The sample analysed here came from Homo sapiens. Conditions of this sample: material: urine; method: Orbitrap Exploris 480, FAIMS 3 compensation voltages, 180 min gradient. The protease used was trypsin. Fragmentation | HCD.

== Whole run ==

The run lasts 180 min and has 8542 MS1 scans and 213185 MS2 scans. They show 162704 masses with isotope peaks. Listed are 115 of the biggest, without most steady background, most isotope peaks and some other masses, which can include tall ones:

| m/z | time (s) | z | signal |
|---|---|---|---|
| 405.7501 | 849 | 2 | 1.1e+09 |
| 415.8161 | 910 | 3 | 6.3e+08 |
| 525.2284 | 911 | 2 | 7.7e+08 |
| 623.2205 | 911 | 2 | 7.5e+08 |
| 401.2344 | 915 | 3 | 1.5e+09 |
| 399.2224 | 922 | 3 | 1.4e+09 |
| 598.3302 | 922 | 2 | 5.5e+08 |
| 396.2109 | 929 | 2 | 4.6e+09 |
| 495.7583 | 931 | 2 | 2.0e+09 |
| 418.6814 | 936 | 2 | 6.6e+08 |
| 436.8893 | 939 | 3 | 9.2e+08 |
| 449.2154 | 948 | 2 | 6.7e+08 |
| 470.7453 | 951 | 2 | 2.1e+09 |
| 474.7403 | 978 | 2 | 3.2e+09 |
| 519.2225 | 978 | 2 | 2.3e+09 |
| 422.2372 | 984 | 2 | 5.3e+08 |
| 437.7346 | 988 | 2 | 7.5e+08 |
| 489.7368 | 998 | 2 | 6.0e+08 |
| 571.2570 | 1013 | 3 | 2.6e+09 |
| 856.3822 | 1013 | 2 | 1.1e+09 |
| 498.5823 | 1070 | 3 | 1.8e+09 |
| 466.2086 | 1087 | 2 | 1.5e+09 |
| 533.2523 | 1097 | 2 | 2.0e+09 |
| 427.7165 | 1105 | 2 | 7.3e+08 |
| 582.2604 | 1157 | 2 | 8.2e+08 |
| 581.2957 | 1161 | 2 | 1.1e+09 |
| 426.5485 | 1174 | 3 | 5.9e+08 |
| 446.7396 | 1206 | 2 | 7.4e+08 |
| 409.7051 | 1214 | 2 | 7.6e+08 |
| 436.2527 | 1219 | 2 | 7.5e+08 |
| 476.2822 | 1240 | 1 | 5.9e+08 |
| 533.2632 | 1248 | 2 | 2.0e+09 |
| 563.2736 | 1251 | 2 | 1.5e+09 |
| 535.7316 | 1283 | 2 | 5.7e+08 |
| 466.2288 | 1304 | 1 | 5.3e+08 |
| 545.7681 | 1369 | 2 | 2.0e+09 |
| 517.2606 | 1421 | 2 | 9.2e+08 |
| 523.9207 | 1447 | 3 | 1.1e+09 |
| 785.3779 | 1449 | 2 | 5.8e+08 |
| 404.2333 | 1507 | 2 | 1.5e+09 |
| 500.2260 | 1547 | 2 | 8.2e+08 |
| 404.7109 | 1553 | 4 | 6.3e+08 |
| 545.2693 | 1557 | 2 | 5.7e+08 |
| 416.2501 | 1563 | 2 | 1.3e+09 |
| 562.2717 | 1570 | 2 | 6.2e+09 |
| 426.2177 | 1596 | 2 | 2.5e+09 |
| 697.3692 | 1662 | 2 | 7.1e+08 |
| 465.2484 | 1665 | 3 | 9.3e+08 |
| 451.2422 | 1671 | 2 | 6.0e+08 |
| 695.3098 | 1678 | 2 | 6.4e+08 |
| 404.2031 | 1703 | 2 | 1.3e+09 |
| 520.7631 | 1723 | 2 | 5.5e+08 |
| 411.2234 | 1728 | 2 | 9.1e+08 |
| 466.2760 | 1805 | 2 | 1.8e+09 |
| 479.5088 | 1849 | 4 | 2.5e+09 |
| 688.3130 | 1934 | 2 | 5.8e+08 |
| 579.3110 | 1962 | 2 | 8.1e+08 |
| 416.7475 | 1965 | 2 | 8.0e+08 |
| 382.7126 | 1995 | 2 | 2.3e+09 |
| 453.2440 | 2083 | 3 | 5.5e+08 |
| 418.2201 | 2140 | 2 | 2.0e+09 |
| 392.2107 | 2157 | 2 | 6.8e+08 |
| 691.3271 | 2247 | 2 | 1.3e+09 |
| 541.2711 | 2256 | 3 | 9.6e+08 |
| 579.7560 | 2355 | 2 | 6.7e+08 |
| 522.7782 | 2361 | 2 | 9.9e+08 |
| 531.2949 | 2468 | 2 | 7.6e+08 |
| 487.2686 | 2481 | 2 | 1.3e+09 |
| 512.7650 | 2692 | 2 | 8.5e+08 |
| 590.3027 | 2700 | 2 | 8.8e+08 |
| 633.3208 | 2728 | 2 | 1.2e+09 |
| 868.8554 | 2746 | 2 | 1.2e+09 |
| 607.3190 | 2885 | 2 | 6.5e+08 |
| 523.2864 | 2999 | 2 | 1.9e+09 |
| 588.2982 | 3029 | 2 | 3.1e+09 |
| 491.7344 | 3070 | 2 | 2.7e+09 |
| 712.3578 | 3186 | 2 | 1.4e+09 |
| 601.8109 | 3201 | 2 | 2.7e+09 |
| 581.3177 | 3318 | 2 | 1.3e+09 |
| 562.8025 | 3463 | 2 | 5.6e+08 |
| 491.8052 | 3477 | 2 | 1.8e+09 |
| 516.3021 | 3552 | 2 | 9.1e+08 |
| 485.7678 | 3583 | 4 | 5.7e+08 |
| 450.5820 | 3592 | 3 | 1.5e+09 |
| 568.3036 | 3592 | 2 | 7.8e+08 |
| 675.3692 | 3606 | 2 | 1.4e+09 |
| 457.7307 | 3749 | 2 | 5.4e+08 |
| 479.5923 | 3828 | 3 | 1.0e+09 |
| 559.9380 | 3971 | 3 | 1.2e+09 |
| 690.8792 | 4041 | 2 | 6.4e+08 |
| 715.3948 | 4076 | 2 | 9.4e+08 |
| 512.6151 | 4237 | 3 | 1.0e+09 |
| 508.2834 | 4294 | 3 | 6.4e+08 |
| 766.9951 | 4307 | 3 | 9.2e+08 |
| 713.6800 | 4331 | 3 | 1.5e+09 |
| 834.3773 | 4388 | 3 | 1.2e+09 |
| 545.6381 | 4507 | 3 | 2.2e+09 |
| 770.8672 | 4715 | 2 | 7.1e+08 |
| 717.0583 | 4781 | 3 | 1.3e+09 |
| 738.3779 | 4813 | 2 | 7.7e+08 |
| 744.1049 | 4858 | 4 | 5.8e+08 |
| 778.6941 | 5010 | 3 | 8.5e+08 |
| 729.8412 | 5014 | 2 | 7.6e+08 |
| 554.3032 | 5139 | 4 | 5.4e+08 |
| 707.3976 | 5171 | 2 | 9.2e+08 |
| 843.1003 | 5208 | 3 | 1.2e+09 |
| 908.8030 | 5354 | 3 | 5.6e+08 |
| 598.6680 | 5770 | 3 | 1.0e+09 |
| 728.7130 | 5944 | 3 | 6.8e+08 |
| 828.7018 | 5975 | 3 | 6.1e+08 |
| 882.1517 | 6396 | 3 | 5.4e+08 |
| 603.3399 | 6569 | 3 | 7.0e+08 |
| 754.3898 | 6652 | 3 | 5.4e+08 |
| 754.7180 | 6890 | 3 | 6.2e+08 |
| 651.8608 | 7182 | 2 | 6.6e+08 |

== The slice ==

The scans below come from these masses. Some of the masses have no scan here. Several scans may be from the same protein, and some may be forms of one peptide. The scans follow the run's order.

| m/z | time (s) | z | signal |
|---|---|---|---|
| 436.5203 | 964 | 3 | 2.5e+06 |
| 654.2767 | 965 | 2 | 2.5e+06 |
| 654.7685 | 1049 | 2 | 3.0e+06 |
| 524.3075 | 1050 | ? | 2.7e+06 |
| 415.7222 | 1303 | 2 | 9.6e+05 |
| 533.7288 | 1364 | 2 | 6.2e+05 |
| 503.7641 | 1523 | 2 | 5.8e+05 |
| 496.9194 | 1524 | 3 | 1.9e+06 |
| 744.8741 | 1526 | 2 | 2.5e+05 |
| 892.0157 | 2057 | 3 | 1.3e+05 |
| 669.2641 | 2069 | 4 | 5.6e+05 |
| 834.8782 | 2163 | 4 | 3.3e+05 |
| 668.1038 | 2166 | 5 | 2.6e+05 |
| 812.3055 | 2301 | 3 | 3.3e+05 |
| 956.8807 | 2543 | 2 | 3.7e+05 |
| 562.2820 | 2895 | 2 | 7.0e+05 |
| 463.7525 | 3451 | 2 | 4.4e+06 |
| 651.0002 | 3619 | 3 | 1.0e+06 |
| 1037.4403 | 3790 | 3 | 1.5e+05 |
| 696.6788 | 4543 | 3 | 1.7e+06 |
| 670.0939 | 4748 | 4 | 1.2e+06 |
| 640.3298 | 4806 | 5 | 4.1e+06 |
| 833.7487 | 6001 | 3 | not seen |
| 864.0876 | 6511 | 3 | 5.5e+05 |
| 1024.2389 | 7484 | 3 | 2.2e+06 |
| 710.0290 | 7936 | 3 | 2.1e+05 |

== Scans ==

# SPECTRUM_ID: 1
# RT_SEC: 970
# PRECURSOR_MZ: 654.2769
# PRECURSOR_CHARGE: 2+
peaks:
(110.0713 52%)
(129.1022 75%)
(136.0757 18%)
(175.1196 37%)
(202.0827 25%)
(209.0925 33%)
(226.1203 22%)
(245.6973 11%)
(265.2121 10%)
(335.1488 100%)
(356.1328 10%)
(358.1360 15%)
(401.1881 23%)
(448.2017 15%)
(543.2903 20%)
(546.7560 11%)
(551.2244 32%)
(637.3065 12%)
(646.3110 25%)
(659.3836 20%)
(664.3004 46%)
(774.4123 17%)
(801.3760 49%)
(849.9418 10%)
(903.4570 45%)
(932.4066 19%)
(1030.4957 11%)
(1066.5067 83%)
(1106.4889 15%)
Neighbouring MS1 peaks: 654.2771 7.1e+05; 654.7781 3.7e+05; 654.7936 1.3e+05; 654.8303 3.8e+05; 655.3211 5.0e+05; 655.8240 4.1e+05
Peak labels: y1 +R 175.1196, y2 +C(cam) 335.1488, y4 +TD 551.2244, y5 +I 664.3004, y6 +H 801.3760, y6²⁺ 401.1881, y7 +M 932.4066, y9 +SS 1106.4889, b2 +SN 202.0827, b4-H2O 358.1360, Imm-H 110.0713
Putative IDs:
1. SNSSMHITDC(cam)R 99%

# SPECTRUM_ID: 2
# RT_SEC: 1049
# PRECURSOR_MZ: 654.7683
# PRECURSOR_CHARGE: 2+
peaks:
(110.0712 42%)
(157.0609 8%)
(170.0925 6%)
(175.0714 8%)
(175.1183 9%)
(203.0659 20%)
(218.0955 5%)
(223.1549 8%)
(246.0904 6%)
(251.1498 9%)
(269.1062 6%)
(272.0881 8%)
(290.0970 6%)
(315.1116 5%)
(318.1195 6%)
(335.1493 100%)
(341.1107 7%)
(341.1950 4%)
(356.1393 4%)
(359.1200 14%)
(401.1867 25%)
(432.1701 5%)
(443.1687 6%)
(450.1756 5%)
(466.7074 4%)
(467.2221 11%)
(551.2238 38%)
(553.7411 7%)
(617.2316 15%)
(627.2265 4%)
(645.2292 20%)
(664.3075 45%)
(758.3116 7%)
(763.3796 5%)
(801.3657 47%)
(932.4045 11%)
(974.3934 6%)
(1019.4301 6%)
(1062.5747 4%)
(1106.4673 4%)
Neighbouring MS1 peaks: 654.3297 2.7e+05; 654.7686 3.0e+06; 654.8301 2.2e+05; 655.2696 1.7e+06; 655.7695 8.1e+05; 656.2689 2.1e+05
Against scan 1, this peptide measures about 0.98 Da heavier. The peaks in common include scan 1's y1, y2, y4, y5, y6, y6²⁺, y7 and y9. Shifted by that mass: that scan's b2 to 203.0659.
Peak labels: y1 +R 175.1183, y2 +C(cam) 335.1493, y3 +D 450.1756, y4 +T 551.2238, y5 +I 664.3075, y6 +H 801.3657, y6²⁺ 401.1867, y7 +M 932.4045, y7²⁺ 466.7074, y8 +S 1019.4301, y9 +S 1106.4673, y9²⁺ 553.7411, b2 +SN(deam) 203.0659, b3 +S 290.0970, b6 +SMH 645.2292, b7 +I 758.3116, b9 +TD 974.3934, y2-NH3 318.1195, y3-H2O 432.1701, b3-H2O 272.0881, b4-H2O 359.1200, a2 175.0714, a6 617.2316, HI-CO internal 223.1549, HI internal 251.1498, MH internal 269.1062, SMH internal 356.1393, SSMH internal 443.1687, HITD internal 467.2221, Imm-H 110.0712
Putative IDs:
1. SN(deam)SSMHITDC(cam)R 98%

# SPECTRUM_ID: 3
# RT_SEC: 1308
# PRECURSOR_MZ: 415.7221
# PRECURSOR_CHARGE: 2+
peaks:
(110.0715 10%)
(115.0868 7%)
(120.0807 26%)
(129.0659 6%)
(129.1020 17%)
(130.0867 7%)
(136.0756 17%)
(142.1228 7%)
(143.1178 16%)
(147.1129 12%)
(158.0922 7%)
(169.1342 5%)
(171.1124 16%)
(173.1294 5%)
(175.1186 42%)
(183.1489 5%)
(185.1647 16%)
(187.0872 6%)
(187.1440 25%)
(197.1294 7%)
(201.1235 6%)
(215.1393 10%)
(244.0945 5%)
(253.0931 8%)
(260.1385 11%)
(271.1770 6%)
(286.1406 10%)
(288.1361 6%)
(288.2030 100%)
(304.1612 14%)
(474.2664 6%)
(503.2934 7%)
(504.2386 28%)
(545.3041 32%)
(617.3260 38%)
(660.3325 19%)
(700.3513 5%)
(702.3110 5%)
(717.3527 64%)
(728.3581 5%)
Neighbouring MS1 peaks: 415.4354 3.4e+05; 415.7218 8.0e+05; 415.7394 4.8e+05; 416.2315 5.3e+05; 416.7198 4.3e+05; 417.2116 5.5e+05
Peak labels: y1 +R 175.1186, y2 +I 288.2030, y4 +AD 474.2664, y5 +A 545.3041, y6 +D 660.3325, y7 +G 717.3527, b2 +LG 171.1124, b3 +D 286.1406, y1-NH3 158.0922, y2-NH3 271.1770, a2 143.1178, GDA internal 244.0945
Putative IDs:
1. LGDAADIR 99%

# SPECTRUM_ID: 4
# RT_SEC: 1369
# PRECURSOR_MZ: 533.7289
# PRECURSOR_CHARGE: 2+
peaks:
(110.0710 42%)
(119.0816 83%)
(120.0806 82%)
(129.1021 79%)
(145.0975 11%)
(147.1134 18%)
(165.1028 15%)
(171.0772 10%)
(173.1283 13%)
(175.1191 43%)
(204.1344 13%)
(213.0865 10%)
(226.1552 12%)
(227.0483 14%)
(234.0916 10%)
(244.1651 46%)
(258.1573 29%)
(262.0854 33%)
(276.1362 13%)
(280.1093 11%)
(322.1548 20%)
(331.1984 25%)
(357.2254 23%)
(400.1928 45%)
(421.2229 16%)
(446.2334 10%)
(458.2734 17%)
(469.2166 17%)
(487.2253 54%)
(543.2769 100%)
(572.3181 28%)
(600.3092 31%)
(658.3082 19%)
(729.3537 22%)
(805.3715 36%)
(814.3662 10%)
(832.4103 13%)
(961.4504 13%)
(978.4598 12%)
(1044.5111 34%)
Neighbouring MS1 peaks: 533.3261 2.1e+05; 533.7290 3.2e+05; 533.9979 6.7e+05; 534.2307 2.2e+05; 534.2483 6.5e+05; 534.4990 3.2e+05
Peak labels: y1 +K 147.1134, y2 +P 244.1651, y3 +S 331.1984, y5 +PD 543.2769, y6 +D 658.3082, y7 +F 805.3715, b2 +TC(cam) 262.0854, y1-H2O 129.1021, y2-H2O 226.1552, a2 234.0916, Imm-F 120.0806
Putative IDs:
1. TC(cam)FDPDSPK 99%
Likely interfering peptide: RQDSLESM(ox)KFGDSNTVM(ox)R, 4+, precursor 534.00. Ions: y1 175.1191, y2 322.1548, b3 400.1928, y3 421.2229, b4 487.2253, b5 600.3092, b6 729.3537

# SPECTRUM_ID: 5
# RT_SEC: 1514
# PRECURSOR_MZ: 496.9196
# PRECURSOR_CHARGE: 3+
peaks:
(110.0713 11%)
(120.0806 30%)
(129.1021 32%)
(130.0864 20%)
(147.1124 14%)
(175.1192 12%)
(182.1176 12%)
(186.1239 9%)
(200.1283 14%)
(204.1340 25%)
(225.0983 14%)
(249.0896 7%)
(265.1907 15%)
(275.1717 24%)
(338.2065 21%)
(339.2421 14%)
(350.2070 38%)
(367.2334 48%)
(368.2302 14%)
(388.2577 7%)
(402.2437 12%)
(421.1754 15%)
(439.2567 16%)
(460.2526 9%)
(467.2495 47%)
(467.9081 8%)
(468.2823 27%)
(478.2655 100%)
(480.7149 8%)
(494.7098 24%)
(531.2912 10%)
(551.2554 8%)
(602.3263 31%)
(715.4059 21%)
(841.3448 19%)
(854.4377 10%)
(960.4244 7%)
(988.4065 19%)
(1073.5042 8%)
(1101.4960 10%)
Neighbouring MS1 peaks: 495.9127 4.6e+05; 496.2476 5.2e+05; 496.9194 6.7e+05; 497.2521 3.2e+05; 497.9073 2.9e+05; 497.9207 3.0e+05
Peak labels: y1 +K 147.1124, y2 +G 204.1340, y3 +A 275.1717, y4 +I 388.2577, y12³⁺ 467.9081, b2 +SH 225.0983, b7 841.3448, b7²⁺ 421.1754, b8 +F 988.4065, b8²⁺ 494.7098, b9 +L 1101.4960, b9²⁺ 551.2554, y1-H2O 129.1021, y1-NH3 130.0864, y2-H2O 186.1239, a9 1073.5042, Imm-H 110.0713, Imm-F 120.0806
Putative IDs:
1. SHN(deam)RSEEFLIAGK 95%

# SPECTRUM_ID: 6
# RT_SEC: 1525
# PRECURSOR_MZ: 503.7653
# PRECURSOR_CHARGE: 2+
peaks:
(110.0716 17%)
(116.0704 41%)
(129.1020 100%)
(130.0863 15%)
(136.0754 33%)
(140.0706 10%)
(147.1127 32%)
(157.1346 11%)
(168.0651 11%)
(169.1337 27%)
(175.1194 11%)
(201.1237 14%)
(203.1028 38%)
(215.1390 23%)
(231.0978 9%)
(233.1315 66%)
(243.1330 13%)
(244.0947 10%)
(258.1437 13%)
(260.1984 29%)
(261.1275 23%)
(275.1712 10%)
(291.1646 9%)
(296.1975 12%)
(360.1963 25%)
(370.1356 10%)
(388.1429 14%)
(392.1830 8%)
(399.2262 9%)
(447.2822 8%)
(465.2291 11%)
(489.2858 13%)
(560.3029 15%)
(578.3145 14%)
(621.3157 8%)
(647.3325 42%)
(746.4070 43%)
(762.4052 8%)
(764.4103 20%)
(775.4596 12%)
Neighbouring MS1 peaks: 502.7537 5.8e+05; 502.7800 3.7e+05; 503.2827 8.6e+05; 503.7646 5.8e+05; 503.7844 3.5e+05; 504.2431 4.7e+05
Peak labels: y1 +K 147.1127, y2 +I 260.1984, y6 560.3029, y7 +S 647.3325, y8 +V 746.4070, b2 +M(ox)L 261.1275, b3 +V 360.1963, y1-H2O 129.1020, y1-NH3 130.0863, b3-CH4SO 296.1975, a2 233.1315, AGD internal 244.0947
Putative IDs:
1. M(ox)LVSGAGDIK 85%

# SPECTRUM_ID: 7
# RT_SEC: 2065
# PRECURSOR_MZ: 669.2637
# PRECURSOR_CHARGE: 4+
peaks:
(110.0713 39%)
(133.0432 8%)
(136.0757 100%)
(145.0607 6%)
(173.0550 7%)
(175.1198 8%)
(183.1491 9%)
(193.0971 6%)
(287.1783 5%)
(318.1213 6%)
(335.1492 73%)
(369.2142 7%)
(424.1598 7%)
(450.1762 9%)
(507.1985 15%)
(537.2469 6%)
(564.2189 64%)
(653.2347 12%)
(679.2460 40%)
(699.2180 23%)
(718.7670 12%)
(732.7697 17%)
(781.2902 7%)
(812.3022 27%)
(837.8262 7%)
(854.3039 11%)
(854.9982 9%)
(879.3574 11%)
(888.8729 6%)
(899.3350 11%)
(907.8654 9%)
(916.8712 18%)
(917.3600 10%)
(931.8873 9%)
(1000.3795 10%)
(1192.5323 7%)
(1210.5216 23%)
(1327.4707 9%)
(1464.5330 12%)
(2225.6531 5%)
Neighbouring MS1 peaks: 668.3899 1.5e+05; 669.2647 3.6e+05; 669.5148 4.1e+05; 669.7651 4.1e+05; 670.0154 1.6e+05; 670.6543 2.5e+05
Peak labels: y1 +R 175.1198, y2 +C(cam) 335.1492, y3 +D 450.1762, y4 +G 507.1985, y5 +G 564.2189, y6 +D 679.2460, y8 +GY 899.3350, y9 +T 1000.3795, y11 +PL 1210.5216, y16²⁺ 931.8873, b5 537.2469, b7 +C(cam)D 812.3022, b11 1327.4707, b12 +H 1464.5330, b12²⁺ 732.7697, b13²⁺ +P 781.2902, b14²⁺ +L 837.8262, b16²⁺ +TG 916.8712, y2-NH3 318.1213, b15-H2O²⁺ 879.3574, b16-H2O²⁺ 907.8654, DG-CO internal 145.0607, DG internal 173.0550, PLTG internal 369.2142, GNDH internal 424.1598, PEC(cam)EH internal 653.2347, Imm-H 110.0713, Imm-C(cam) 133.0432, Imm-Y 136.0757
Putative IDs:
1. IGNDHC(cam)DPEC(cam)EHPLTGYDGGDC(cam)R 99%

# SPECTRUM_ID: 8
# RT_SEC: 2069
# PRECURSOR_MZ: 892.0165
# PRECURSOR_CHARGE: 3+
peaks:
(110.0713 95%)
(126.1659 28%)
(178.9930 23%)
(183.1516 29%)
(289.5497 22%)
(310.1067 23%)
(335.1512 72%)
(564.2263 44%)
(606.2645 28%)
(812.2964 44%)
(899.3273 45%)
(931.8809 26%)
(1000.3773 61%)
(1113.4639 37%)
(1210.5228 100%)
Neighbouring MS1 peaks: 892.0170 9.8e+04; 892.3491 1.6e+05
Same neutral mass as scan 7, in a different charge state and at about the same time. Shared peaks include that scan's b7, y2, y5, y8, y9, y11 and y16²⁺.
Peak labels: y2 +C(cam)R 335.1512, y5 +GGD 564.2263, y8 +GYD 899.3273, y9 +T 1000.3773, y10 +L 1113.4639, y11 +P 1210.5228, y16²⁺ 931.8809, b7 812.2964, Imm-H 110.0713
Putative IDs:
1. IGNDHC(cam)DPEC(cam)EHPLTGYDGGDC(cam)R 90%

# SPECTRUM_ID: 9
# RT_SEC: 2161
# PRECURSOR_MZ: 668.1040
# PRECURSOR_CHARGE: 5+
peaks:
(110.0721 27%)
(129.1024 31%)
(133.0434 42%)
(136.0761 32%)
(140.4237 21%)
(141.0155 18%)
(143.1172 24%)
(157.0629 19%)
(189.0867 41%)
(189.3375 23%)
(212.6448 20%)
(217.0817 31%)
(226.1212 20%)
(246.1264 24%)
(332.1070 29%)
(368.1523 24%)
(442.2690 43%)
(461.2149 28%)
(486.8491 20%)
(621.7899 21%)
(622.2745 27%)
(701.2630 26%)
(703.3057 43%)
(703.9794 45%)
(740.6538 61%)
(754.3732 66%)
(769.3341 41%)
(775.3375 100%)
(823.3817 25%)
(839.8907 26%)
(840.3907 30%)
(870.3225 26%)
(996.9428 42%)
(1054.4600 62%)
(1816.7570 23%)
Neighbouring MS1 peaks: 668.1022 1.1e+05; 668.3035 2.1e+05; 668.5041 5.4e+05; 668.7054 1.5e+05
Peak labels: y4 461.2149, y6 +HR 754.3732, y10²⁺ 621.7899, y14²⁺ 839.8907, y17²⁺ +EGQ 996.9428, y18²⁺ +D 1054.4600, y18³⁺ 703.3057, y20³⁺ +SE 775.3375, b5 442.2690, y1-H2O 129.1024, a2 143.1172, SE-CO internal 189.0867, SE internal 217.0817, SED internal 332.1070, Imm-H 110.0721, Imm-C(cam) 133.0434, y14²⁺ M+1 840.3907
Putative IDs:
1. IGLSAPSNC(cam)ISEDEGQNHQGQSC(cam)IHRPC(cam)GK 90%

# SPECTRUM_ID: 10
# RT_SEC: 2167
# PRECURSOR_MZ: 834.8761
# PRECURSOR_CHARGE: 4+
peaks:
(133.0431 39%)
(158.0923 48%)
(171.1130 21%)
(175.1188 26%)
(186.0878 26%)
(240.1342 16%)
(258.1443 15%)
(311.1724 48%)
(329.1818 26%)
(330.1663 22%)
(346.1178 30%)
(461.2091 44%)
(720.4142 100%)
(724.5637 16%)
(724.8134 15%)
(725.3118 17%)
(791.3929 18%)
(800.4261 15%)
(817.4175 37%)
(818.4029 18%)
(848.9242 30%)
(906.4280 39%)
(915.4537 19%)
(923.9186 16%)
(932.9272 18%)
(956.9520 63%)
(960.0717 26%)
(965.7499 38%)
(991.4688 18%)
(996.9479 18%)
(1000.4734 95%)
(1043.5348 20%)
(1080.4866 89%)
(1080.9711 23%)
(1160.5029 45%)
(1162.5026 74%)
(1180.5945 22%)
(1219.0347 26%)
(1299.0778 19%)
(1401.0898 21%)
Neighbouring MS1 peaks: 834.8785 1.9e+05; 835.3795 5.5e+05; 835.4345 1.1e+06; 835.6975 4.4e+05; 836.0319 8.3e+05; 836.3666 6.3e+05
Peak labels: y17²⁺ 996.9479, y20²⁺ +SED 1162.5026, y21²⁺ +I 1219.0347, y22²⁺ +C(cam) 1299.0778, y25³⁺ +PSN 965.7499, b2 +IG 171.1130, y16-NH3²⁺ 923.9186, Imm-C(cam) 133.0431
Putative IDs:
1. IGLSAPSNC(cam)ISEDEGQNHQGQSC(cam)IHRPC(cam)GK 60%

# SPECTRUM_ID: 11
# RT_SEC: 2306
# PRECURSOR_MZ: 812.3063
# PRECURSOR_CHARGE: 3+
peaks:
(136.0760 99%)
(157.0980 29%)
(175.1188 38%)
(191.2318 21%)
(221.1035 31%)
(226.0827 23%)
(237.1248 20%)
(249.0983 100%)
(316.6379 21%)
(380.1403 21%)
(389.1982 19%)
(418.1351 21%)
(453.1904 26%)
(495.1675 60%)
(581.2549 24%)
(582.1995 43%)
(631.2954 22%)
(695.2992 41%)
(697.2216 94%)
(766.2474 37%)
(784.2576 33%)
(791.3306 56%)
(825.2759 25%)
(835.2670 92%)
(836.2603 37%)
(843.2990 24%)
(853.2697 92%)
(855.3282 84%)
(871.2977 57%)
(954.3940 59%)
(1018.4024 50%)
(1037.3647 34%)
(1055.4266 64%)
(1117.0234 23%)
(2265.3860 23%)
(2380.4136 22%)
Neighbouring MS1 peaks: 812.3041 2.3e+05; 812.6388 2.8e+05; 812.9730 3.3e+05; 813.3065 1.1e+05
Peak labels: y1 +R 175.1188, y3 +MM(ox) 453.1904, y4 +Q 581.2549, y5 +N 695.2992, y6 +C(cam) 855.3282, y7 +Y 1018.4024, b2 +(pyro)-QH 249.0983, b3 +M 380.1403, b4 +D 495.1675, b5 +S 582.1995, b6 +D 697.2216, b7 +S 784.2576, b8 +S 871.2977, y3-CH4SO 389.1982, y5-CH4SO 631.2954, y6-CH4SO 791.3306, y7-CH4SO 954.3940, b7-H2O 766.2474, b10-H2O 1037.3647, a2 221.1035, a8 843.2990, Imm-Y 136.0760
Putative IDs:
1. (pyro)-QHMDSDSSPSSSSTYC(cam)NQMM(ox)R 65%
2. (pyro)-QHMDSDSSPSSSSTYC(cam)NQM(ox)MR 35%
Localization is not certain.

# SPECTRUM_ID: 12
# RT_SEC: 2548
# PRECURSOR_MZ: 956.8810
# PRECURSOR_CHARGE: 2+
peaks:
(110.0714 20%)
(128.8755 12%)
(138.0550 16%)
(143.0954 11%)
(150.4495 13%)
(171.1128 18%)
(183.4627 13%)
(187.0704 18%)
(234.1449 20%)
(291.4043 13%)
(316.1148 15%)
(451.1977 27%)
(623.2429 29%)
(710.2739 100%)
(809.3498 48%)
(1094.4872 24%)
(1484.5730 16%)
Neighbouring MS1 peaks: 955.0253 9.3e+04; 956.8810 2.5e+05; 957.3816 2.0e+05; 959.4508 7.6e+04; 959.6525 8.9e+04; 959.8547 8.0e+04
Peak labels: y2 +SK 234.1449, y4 +GC(cam) 451.1977, y6 +GD 623.2429, y7 +S 710.2739, y8 +V 809.3498, y11 +GDL 1094.4872, y14 +C(cam)DD 1484.5730, b2 +LG 171.1128, GE internal 187.0704, GEE internal 316.1148
Putative IDs:
1. LGEEC(cam)DDGDLVSGDGC(cam)SK 90%

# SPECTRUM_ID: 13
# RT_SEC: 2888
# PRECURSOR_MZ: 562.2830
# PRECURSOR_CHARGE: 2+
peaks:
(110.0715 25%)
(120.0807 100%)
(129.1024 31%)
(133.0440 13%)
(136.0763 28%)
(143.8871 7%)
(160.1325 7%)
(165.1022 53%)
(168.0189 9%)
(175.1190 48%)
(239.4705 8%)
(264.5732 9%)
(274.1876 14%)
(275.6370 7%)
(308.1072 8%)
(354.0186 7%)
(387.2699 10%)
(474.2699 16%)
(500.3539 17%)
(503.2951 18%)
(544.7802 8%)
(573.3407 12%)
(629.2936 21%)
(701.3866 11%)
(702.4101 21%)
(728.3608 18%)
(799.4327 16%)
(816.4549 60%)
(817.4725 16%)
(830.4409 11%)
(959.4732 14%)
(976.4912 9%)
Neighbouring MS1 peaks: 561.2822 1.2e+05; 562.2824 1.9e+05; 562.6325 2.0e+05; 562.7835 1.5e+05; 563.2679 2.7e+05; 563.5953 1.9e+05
Peak labels: y1 +R 175.1190, y3 +VI 387.2699, y4 +L 500.3539, y6 +SD 702.4101, y7 +N 816.4549, y8 +C(cam) 976.4912, b2 +FC(cam) 308.1072, y7-NH3 799.4327, y8-NH3 959.4732, Imm-F 120.0807, Imm-C(cam) 133.0440
Putative IDs:
1. FC(cam)NSDLVIR 98%

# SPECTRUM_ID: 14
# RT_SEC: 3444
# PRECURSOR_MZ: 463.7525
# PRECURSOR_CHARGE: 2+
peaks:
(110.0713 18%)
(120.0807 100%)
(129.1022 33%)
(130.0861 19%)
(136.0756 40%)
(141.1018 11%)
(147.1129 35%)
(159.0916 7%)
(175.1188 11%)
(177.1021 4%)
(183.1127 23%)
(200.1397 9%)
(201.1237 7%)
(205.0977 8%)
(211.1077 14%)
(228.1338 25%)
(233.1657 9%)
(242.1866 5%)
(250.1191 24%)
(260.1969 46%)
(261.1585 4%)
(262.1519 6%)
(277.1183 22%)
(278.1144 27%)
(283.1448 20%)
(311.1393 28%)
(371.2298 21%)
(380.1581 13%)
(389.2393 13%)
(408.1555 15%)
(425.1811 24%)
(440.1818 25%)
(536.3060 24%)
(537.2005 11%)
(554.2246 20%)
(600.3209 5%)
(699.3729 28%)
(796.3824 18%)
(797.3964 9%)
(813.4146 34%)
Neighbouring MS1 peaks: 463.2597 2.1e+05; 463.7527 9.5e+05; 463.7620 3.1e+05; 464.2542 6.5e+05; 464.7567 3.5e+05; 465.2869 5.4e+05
Peak labels: y1 +K 147.1129, y2 +I 260.1969, y3 +E 389.2393, y4 +F 536.3060, y5 +Y 699.3729, y6 +N 813.4146, b2 +IN 228.1338, y1-H2O 129.1022, y1-NH3 130.0861, y2-H2O 242.1866, y3-H2O 371.2298, y6-NH3 796.3824, b2-NH3 211.1077, a2 200.1397, NY-CO internal 250.1191, FE internal 277.1183, NY internal 278.1144, YF-CO internal 283.1448, YF internal 311.1393, NYF internal 425.1811, YFE internal 440.1818, NYFE internal 554.2246, Imm-F 120.0807, Imm-Y 136.0756
Putative IDs:
1. INYFEIK 99%

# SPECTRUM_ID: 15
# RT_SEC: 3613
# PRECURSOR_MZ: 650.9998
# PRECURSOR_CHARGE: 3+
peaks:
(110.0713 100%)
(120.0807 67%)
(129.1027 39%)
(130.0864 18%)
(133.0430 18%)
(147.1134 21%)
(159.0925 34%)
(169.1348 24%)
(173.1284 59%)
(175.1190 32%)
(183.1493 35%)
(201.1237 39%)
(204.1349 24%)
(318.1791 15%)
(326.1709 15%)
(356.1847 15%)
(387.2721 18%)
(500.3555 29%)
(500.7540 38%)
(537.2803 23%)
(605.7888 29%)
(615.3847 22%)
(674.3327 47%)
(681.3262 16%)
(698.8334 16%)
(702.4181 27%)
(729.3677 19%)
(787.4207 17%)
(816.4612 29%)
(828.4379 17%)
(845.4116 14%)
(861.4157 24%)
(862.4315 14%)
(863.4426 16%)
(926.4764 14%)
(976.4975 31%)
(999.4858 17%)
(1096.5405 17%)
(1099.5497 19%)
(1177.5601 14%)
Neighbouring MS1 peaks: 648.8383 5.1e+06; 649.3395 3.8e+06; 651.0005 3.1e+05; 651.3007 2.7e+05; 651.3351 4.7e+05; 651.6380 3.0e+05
Compared with scan 13, this peptide measures about 827.43 Da heavier. Recurring here: scan 13's y1, y3, y4, y6, y7 and y8.
Peak labels: y1 +R 175.1190, y3 +VI 387.2721, y4 +L 500.3555, y5 +D 615.3847, y6 +S 702.4181, y7 +N 816.4612, y8 +C(cam) 976.4975, y16²⁺ 926.4764, b8 828.4379, y10-NH3 1177.5601, a2 169.1348, Imm-H 110.0713, Imm-F 120.0807, Imm-C(cam) 133.0430
Putative IDs:
1. VPPHPQTAFC(cam)NSDLVIR 99%

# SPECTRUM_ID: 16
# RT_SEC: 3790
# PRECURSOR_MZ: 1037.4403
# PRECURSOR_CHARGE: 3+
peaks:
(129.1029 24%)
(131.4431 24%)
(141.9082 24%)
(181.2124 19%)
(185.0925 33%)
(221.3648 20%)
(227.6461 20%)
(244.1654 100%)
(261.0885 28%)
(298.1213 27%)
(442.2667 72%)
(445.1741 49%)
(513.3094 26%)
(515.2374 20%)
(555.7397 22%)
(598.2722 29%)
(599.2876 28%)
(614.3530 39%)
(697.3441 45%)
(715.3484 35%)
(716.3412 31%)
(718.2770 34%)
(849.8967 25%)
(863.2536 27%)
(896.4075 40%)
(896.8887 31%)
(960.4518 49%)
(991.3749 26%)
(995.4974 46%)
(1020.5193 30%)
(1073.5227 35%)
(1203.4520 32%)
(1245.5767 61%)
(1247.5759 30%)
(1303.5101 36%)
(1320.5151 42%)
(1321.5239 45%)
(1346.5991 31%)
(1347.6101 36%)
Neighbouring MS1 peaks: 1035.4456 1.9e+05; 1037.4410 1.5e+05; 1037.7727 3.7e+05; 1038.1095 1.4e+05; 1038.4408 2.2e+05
Peak labels: y2 +PK 244.1654, y4 +PT 442.2667, y5 +A 513.3094, y6 +T 614.3530, y9 +C(cam)AD 960.4518, y10 +L 1073.5227, y12 +GD 1245.5767, y13 +T 1346.5991, b7 863.2536, b8 +K 991.3749, b11 +ETV 1320.5151, y1-H2O 129.1029, b10-H2O 1203.4520, b11-NH3 1303.5101, PS internal 185.0925, ME internal 261.0885, PSME internal 445.1741, PC(cam)KETV internal 715.3484, b11 M+1 1321.5239, y13 M+1 1347.6101
Putative IDs:
1. ESC(cam)NDPC(cam)KETVPSMETGDLC(cam)ADTAPTPK 90%

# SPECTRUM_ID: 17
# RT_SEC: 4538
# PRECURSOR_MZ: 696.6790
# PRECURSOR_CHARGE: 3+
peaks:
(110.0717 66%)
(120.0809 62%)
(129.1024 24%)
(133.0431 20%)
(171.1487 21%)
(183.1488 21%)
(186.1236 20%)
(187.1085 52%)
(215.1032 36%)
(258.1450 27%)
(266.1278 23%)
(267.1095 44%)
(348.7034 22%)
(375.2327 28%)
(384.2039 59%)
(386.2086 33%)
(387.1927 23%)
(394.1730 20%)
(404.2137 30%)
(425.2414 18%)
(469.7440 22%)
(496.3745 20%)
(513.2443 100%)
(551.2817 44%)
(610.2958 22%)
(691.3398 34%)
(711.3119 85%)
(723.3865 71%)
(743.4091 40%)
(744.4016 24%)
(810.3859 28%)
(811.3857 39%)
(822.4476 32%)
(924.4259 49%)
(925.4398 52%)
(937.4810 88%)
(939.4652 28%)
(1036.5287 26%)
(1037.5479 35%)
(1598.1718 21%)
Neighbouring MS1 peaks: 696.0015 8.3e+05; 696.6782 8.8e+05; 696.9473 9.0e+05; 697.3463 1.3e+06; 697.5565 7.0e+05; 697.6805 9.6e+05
Peak labels: y3 +QEK 404.2137, y4 +F 551.2817, y5 +C(cam) 711.3119, y6 +V 810.3859, y7 +N 924.4259, b3 +FVH 384.2039, b4 +E 513.2443, b5 +P 610.2958, b6 +L 723.3865, b7 +V 822.4476, b8 +D 937.4810, b9 +V 1036.5287, y1-H2O 129.1024, y2-H2O 258.1450, y3-H2O 386.2086, y3-NH3 387.1927, VD-CO internal 187.1085, VD internal 215.1032, HE internal 267.1095, PLVD internal 425.2414, Imm-H 110.0717, Imm-F 120.0809, Imm-C(cam) 133.0431
Putative IDs:
1. FVHEPLVDVQNVC(cam)FQEK 99%

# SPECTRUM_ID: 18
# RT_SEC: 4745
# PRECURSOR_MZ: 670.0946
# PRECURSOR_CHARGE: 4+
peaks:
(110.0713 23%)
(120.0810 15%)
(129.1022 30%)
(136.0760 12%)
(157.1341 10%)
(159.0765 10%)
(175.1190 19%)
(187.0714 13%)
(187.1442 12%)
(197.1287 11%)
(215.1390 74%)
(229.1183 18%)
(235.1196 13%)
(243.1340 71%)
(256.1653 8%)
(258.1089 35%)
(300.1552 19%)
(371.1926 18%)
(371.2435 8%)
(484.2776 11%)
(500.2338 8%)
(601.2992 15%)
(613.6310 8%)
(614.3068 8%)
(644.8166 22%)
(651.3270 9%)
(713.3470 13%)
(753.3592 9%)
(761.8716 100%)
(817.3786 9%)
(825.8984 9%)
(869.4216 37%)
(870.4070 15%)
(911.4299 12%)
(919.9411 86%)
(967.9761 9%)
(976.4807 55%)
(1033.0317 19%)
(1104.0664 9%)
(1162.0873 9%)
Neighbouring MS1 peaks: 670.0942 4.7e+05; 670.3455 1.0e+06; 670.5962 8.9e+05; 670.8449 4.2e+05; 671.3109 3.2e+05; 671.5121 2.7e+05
Peak labels: y1 +R 175.1190, y3 +PV 371.2435, y10²⁺ 601.2992, y11²⁺ +S 644.8166, y12²⁺ +H 713.3470, y13²⁺ +P 761.8716, y14²⁺ +Q 825.8984, y15²⁺ +S 869.4216, y16²⁺ +T 919.9411, y16³⁺ 613.6310, y17²⁺ +L 976.4807, y17³⁺ 651.3270, y18²⁺ +L 1033.0317, y20²⁺ +AA 1104.0664, b2 +IE 243.1340, y13-NH3²⁺ 753.3592, y14-NH3²⁺ 817.3786, y16-NH3²⁺ 911.4299, y17-NH3²⁺ 967.9761, a2 215.1390, DA-CO internal 159.0765, DA internal 187.0714, PV internal 197.1287, ID internal 229.1183, PH internal 235.1196, AAL internal 256.1653, DAA internal 258.1089, IDA internal 300.1552, IDAA internal 371.1926, Imm-H 110.0713
Putative IDs:
1. IEIDAALLTSQPHSPLC(cam)SGC(cam)RPVR 99%

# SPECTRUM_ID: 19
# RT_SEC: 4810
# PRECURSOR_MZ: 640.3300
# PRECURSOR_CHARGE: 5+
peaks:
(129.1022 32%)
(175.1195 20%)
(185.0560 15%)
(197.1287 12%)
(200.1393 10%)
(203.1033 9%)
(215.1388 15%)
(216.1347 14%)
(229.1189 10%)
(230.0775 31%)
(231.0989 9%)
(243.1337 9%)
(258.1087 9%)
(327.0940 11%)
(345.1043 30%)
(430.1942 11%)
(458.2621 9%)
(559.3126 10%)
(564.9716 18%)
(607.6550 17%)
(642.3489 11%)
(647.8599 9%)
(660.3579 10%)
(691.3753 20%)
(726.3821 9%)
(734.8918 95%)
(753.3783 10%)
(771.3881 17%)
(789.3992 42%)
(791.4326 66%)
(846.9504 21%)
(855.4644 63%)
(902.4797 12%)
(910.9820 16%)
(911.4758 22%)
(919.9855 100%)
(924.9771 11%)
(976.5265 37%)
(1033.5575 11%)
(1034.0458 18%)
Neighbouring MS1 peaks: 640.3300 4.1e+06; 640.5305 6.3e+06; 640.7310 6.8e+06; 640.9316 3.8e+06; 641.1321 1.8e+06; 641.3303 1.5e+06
Peak labels: -
Putative IDs: no peptide assigned

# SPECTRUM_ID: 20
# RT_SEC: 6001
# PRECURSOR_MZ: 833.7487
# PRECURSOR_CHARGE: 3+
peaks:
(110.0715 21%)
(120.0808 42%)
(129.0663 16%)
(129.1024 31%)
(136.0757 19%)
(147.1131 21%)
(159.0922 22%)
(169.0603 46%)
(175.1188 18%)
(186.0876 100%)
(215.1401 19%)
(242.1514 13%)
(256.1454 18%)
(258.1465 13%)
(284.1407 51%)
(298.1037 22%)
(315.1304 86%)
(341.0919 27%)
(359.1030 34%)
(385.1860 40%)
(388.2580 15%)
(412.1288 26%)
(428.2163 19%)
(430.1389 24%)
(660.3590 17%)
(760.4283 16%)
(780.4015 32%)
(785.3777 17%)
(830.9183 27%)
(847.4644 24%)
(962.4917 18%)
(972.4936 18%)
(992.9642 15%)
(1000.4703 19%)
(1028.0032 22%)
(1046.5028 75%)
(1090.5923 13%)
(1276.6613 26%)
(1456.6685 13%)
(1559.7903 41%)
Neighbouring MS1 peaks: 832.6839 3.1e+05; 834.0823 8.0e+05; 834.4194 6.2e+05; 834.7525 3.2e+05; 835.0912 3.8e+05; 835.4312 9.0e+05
Peak labels: y1 +K 147.1131, y3 +LQ 388.2580, y6 +PQF 760.4283, y7 +S 847.4644, y8 +D 962.4917, y9 +K 1090.5923, y10 +W 1276.6613, y13 +PAD 1559.7903, y13²⁺ 780.4015, y14²⁺ +T 830.9183, y16²⁺ +PW 972.4936, b2 +GQ 186.0876, b3 +E 315.1304, b4 +L 428.2163, y1-H2O 129.1024, y2-NH3 258.1465, y17-NH3²⁺ 1028.0032, b2-NH3 169.0603, b3-NH3 298.1037, LQ internal 242.1514, PW-CO internal 256.1454, PW internal 284.1407, PWT internal 385.1860, Imm-F 120.0808, Imm-W 159.0922
Putative IDs:
1. GQELQPWTPADWKDSPQFLQK 99%

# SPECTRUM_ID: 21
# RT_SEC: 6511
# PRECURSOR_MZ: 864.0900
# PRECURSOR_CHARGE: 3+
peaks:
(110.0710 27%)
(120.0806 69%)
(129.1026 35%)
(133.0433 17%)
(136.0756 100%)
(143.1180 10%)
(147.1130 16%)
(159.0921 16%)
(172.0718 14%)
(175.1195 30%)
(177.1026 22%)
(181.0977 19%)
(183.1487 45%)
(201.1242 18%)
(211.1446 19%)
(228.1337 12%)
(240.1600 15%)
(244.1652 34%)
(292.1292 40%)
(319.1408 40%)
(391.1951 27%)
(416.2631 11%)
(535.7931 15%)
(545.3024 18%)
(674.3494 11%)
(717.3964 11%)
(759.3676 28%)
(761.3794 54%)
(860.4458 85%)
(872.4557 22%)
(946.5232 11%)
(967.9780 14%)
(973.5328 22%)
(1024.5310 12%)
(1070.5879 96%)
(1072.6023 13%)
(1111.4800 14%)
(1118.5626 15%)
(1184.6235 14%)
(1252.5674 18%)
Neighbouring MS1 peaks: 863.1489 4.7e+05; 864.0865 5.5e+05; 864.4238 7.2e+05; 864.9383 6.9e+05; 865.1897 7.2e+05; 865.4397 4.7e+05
Peak labels: y1 +R 175.1195, y3 +QI 416.2631, y4 +E 545.3024, y5 +E 674.3494, y6 +S 761.3794, y7 +V 860.4458, y8 +I 973.5328, y9 +P 1070.5879, y9²⁺ 535.7931, y10 +N 1184.6235, b2 +YQ 292.1292, b3 +V 391.1951, b6 +VNI 717.3964, PI-CO internal 183.1487, PI internal 211.1446, QV internal 228.1337, Imm-C(cam) 133.0433, Imm-Y 136.0756
Putative IDs:
1. YQVVNIC(cam)DDEGLNPIVSEEQIR 99%

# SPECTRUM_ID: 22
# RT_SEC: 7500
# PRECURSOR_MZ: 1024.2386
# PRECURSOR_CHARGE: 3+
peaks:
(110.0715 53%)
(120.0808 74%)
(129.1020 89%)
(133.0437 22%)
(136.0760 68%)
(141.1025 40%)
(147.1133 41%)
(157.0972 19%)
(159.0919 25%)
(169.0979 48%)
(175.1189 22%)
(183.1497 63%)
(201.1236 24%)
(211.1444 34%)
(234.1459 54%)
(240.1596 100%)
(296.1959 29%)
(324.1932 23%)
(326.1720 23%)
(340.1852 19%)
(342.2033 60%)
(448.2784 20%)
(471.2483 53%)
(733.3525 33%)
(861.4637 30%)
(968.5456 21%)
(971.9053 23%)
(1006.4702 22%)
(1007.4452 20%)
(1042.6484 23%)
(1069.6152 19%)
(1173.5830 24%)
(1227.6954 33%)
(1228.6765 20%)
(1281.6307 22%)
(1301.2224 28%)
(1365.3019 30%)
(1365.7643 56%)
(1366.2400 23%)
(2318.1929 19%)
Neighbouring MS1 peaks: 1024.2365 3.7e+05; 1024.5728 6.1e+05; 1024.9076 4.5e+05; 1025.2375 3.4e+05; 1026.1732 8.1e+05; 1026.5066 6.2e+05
Peak labels: -
Putative IDs: no reliable match

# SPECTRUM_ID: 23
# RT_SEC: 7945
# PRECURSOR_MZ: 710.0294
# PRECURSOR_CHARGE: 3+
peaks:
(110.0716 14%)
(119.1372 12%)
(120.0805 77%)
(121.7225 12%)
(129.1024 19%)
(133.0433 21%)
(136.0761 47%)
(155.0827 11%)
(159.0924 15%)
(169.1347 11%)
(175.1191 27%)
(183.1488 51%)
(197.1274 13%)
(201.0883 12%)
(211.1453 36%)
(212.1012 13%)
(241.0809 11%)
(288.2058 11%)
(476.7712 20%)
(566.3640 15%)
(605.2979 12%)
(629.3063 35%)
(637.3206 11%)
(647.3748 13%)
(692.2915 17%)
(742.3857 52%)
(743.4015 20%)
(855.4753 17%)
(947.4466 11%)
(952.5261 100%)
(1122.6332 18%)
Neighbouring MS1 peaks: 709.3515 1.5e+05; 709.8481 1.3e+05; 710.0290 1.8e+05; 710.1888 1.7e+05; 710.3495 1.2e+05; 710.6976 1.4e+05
Peak labels: y1 +R 175.1191, y5 629.3063, y6 +L 742.3857, y7 +I 855.4753, y8 +P 952.5261, y8²⁺ 476.7712, y10 +GL 1122.6332, b2 +EA 201.0883, b6 692.2915, LP-CO internal 183.1488, LP internal 211.1453, Imm-F 120.0805, Imm-Y 136.0761
Putative IDs:
1. EAETFNSQVGLPILYFSGR 90%

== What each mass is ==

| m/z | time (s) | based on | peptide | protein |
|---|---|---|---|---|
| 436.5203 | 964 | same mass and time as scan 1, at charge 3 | SNSSMHITDC(cam)R | RNASE1 |
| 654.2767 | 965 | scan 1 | SNSSMHITDC(cam)R | RNASE1 |
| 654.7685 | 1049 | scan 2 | SN(deam)SSMHITDC(cam)R | RNASE1 |
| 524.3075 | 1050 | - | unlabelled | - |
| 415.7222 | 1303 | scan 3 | LGDAADIR | TIMP1 |
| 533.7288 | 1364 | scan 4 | TC(cam)FDPDSPK | PAPPA2 |
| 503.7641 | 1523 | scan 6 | M(ox)LVSGAGDIK | CCT6A (or a close relative) |
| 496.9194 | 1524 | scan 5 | SHN(deam)RSEEFLIAGK | TIMP1 |
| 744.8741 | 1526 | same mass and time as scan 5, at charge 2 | SHN(deam)RSEEFLIAGK | TIMP1 |
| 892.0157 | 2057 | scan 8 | IGNDHC(cam)DPEC(cam)EHPLTGYDGGDC(cam)R | PAPPA2 |
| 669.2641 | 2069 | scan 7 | IGNDHC(cam)DPEC(cam)EHPLTGYDGGDC(cam)R | PAPPA2 |
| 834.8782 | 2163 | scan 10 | IGLSAPSNC(cam)ISEDEGQNHQGQSC(cam)IHRPC(cam)GK (uncertain) | PAPPA2, if the peptide is right |
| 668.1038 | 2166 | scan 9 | IGLSAPSNC(cam)ISEDEGQNHQGQSC(cam)IHRPC(cam)GK | PAPPA2 |
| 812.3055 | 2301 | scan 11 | (pyro)-QHMDSDSSPSSSSTYC(cam)NQMM(ox)R (site uncertain) | RNASE1 |
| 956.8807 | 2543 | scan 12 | LGEEC(cam)DDGDLVSGDGC(cam)SK | PAPPA2 |
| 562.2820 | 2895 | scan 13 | FC(cam)NSDLVIR | TIMP1 (or a close relative) |
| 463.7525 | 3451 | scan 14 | INYFEIK | EZR |
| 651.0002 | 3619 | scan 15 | VPPHPQTAFC(cam)NSDLVIR | TIMP1 |
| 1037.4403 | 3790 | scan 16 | ESC(cam)NDPC(cam)KETVPSMETGDLC(cam)ADTAPTPK | PAPPA2 |
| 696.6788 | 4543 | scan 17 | FVHEPLVDVQNVC(cam)FQEK | RNASE1 |
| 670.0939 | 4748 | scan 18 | IEIDAALLTSQPHSPLC(cam)SGC(cam)RPVR | PAPPA2 |
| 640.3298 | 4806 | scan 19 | unlabelled | - |
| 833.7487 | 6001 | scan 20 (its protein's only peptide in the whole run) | GQELQPWTPADWKDSPQFLQK | TREH (rests on one peptide) |
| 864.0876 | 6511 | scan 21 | YQVVNIC(cam)DDEGLNPIVSEEQIR | PAPPA2 |
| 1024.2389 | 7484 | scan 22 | unlabelled | - |
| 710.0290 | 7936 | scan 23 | EAETFNSQVGLPILYFSGR | PAPPA2 |

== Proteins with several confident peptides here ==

- Scans 1, 2, 11 and 17: 3 peptides of Ribonuclease pancreatic (RNASE1, P07998). These scans cover residues 39-59, 74-90 and 103-113 of its 156 residues.
- Scans 3, 5, 13 and 15: 4 peptides of Metalloproteinase inhibitor 1 (TIMP1, P01033). These scans cover residues 27-43, 75-82 and 99-111 of its 207 residues. 1 of the peptides could also come from a close relative.
- Scans 4, 7, 8, 9, 12, 16, 18, 21 and 23: 8 peptides of Pappalysin-2 (PAPPA2, Q9BXP8). These scans cover residues 250-268, 527-548, 591-613, 655-663, 752-779, 1029-1052, 1124-1141 and 1363-1392 of its 1791 residues. Scan 10 may belong here too.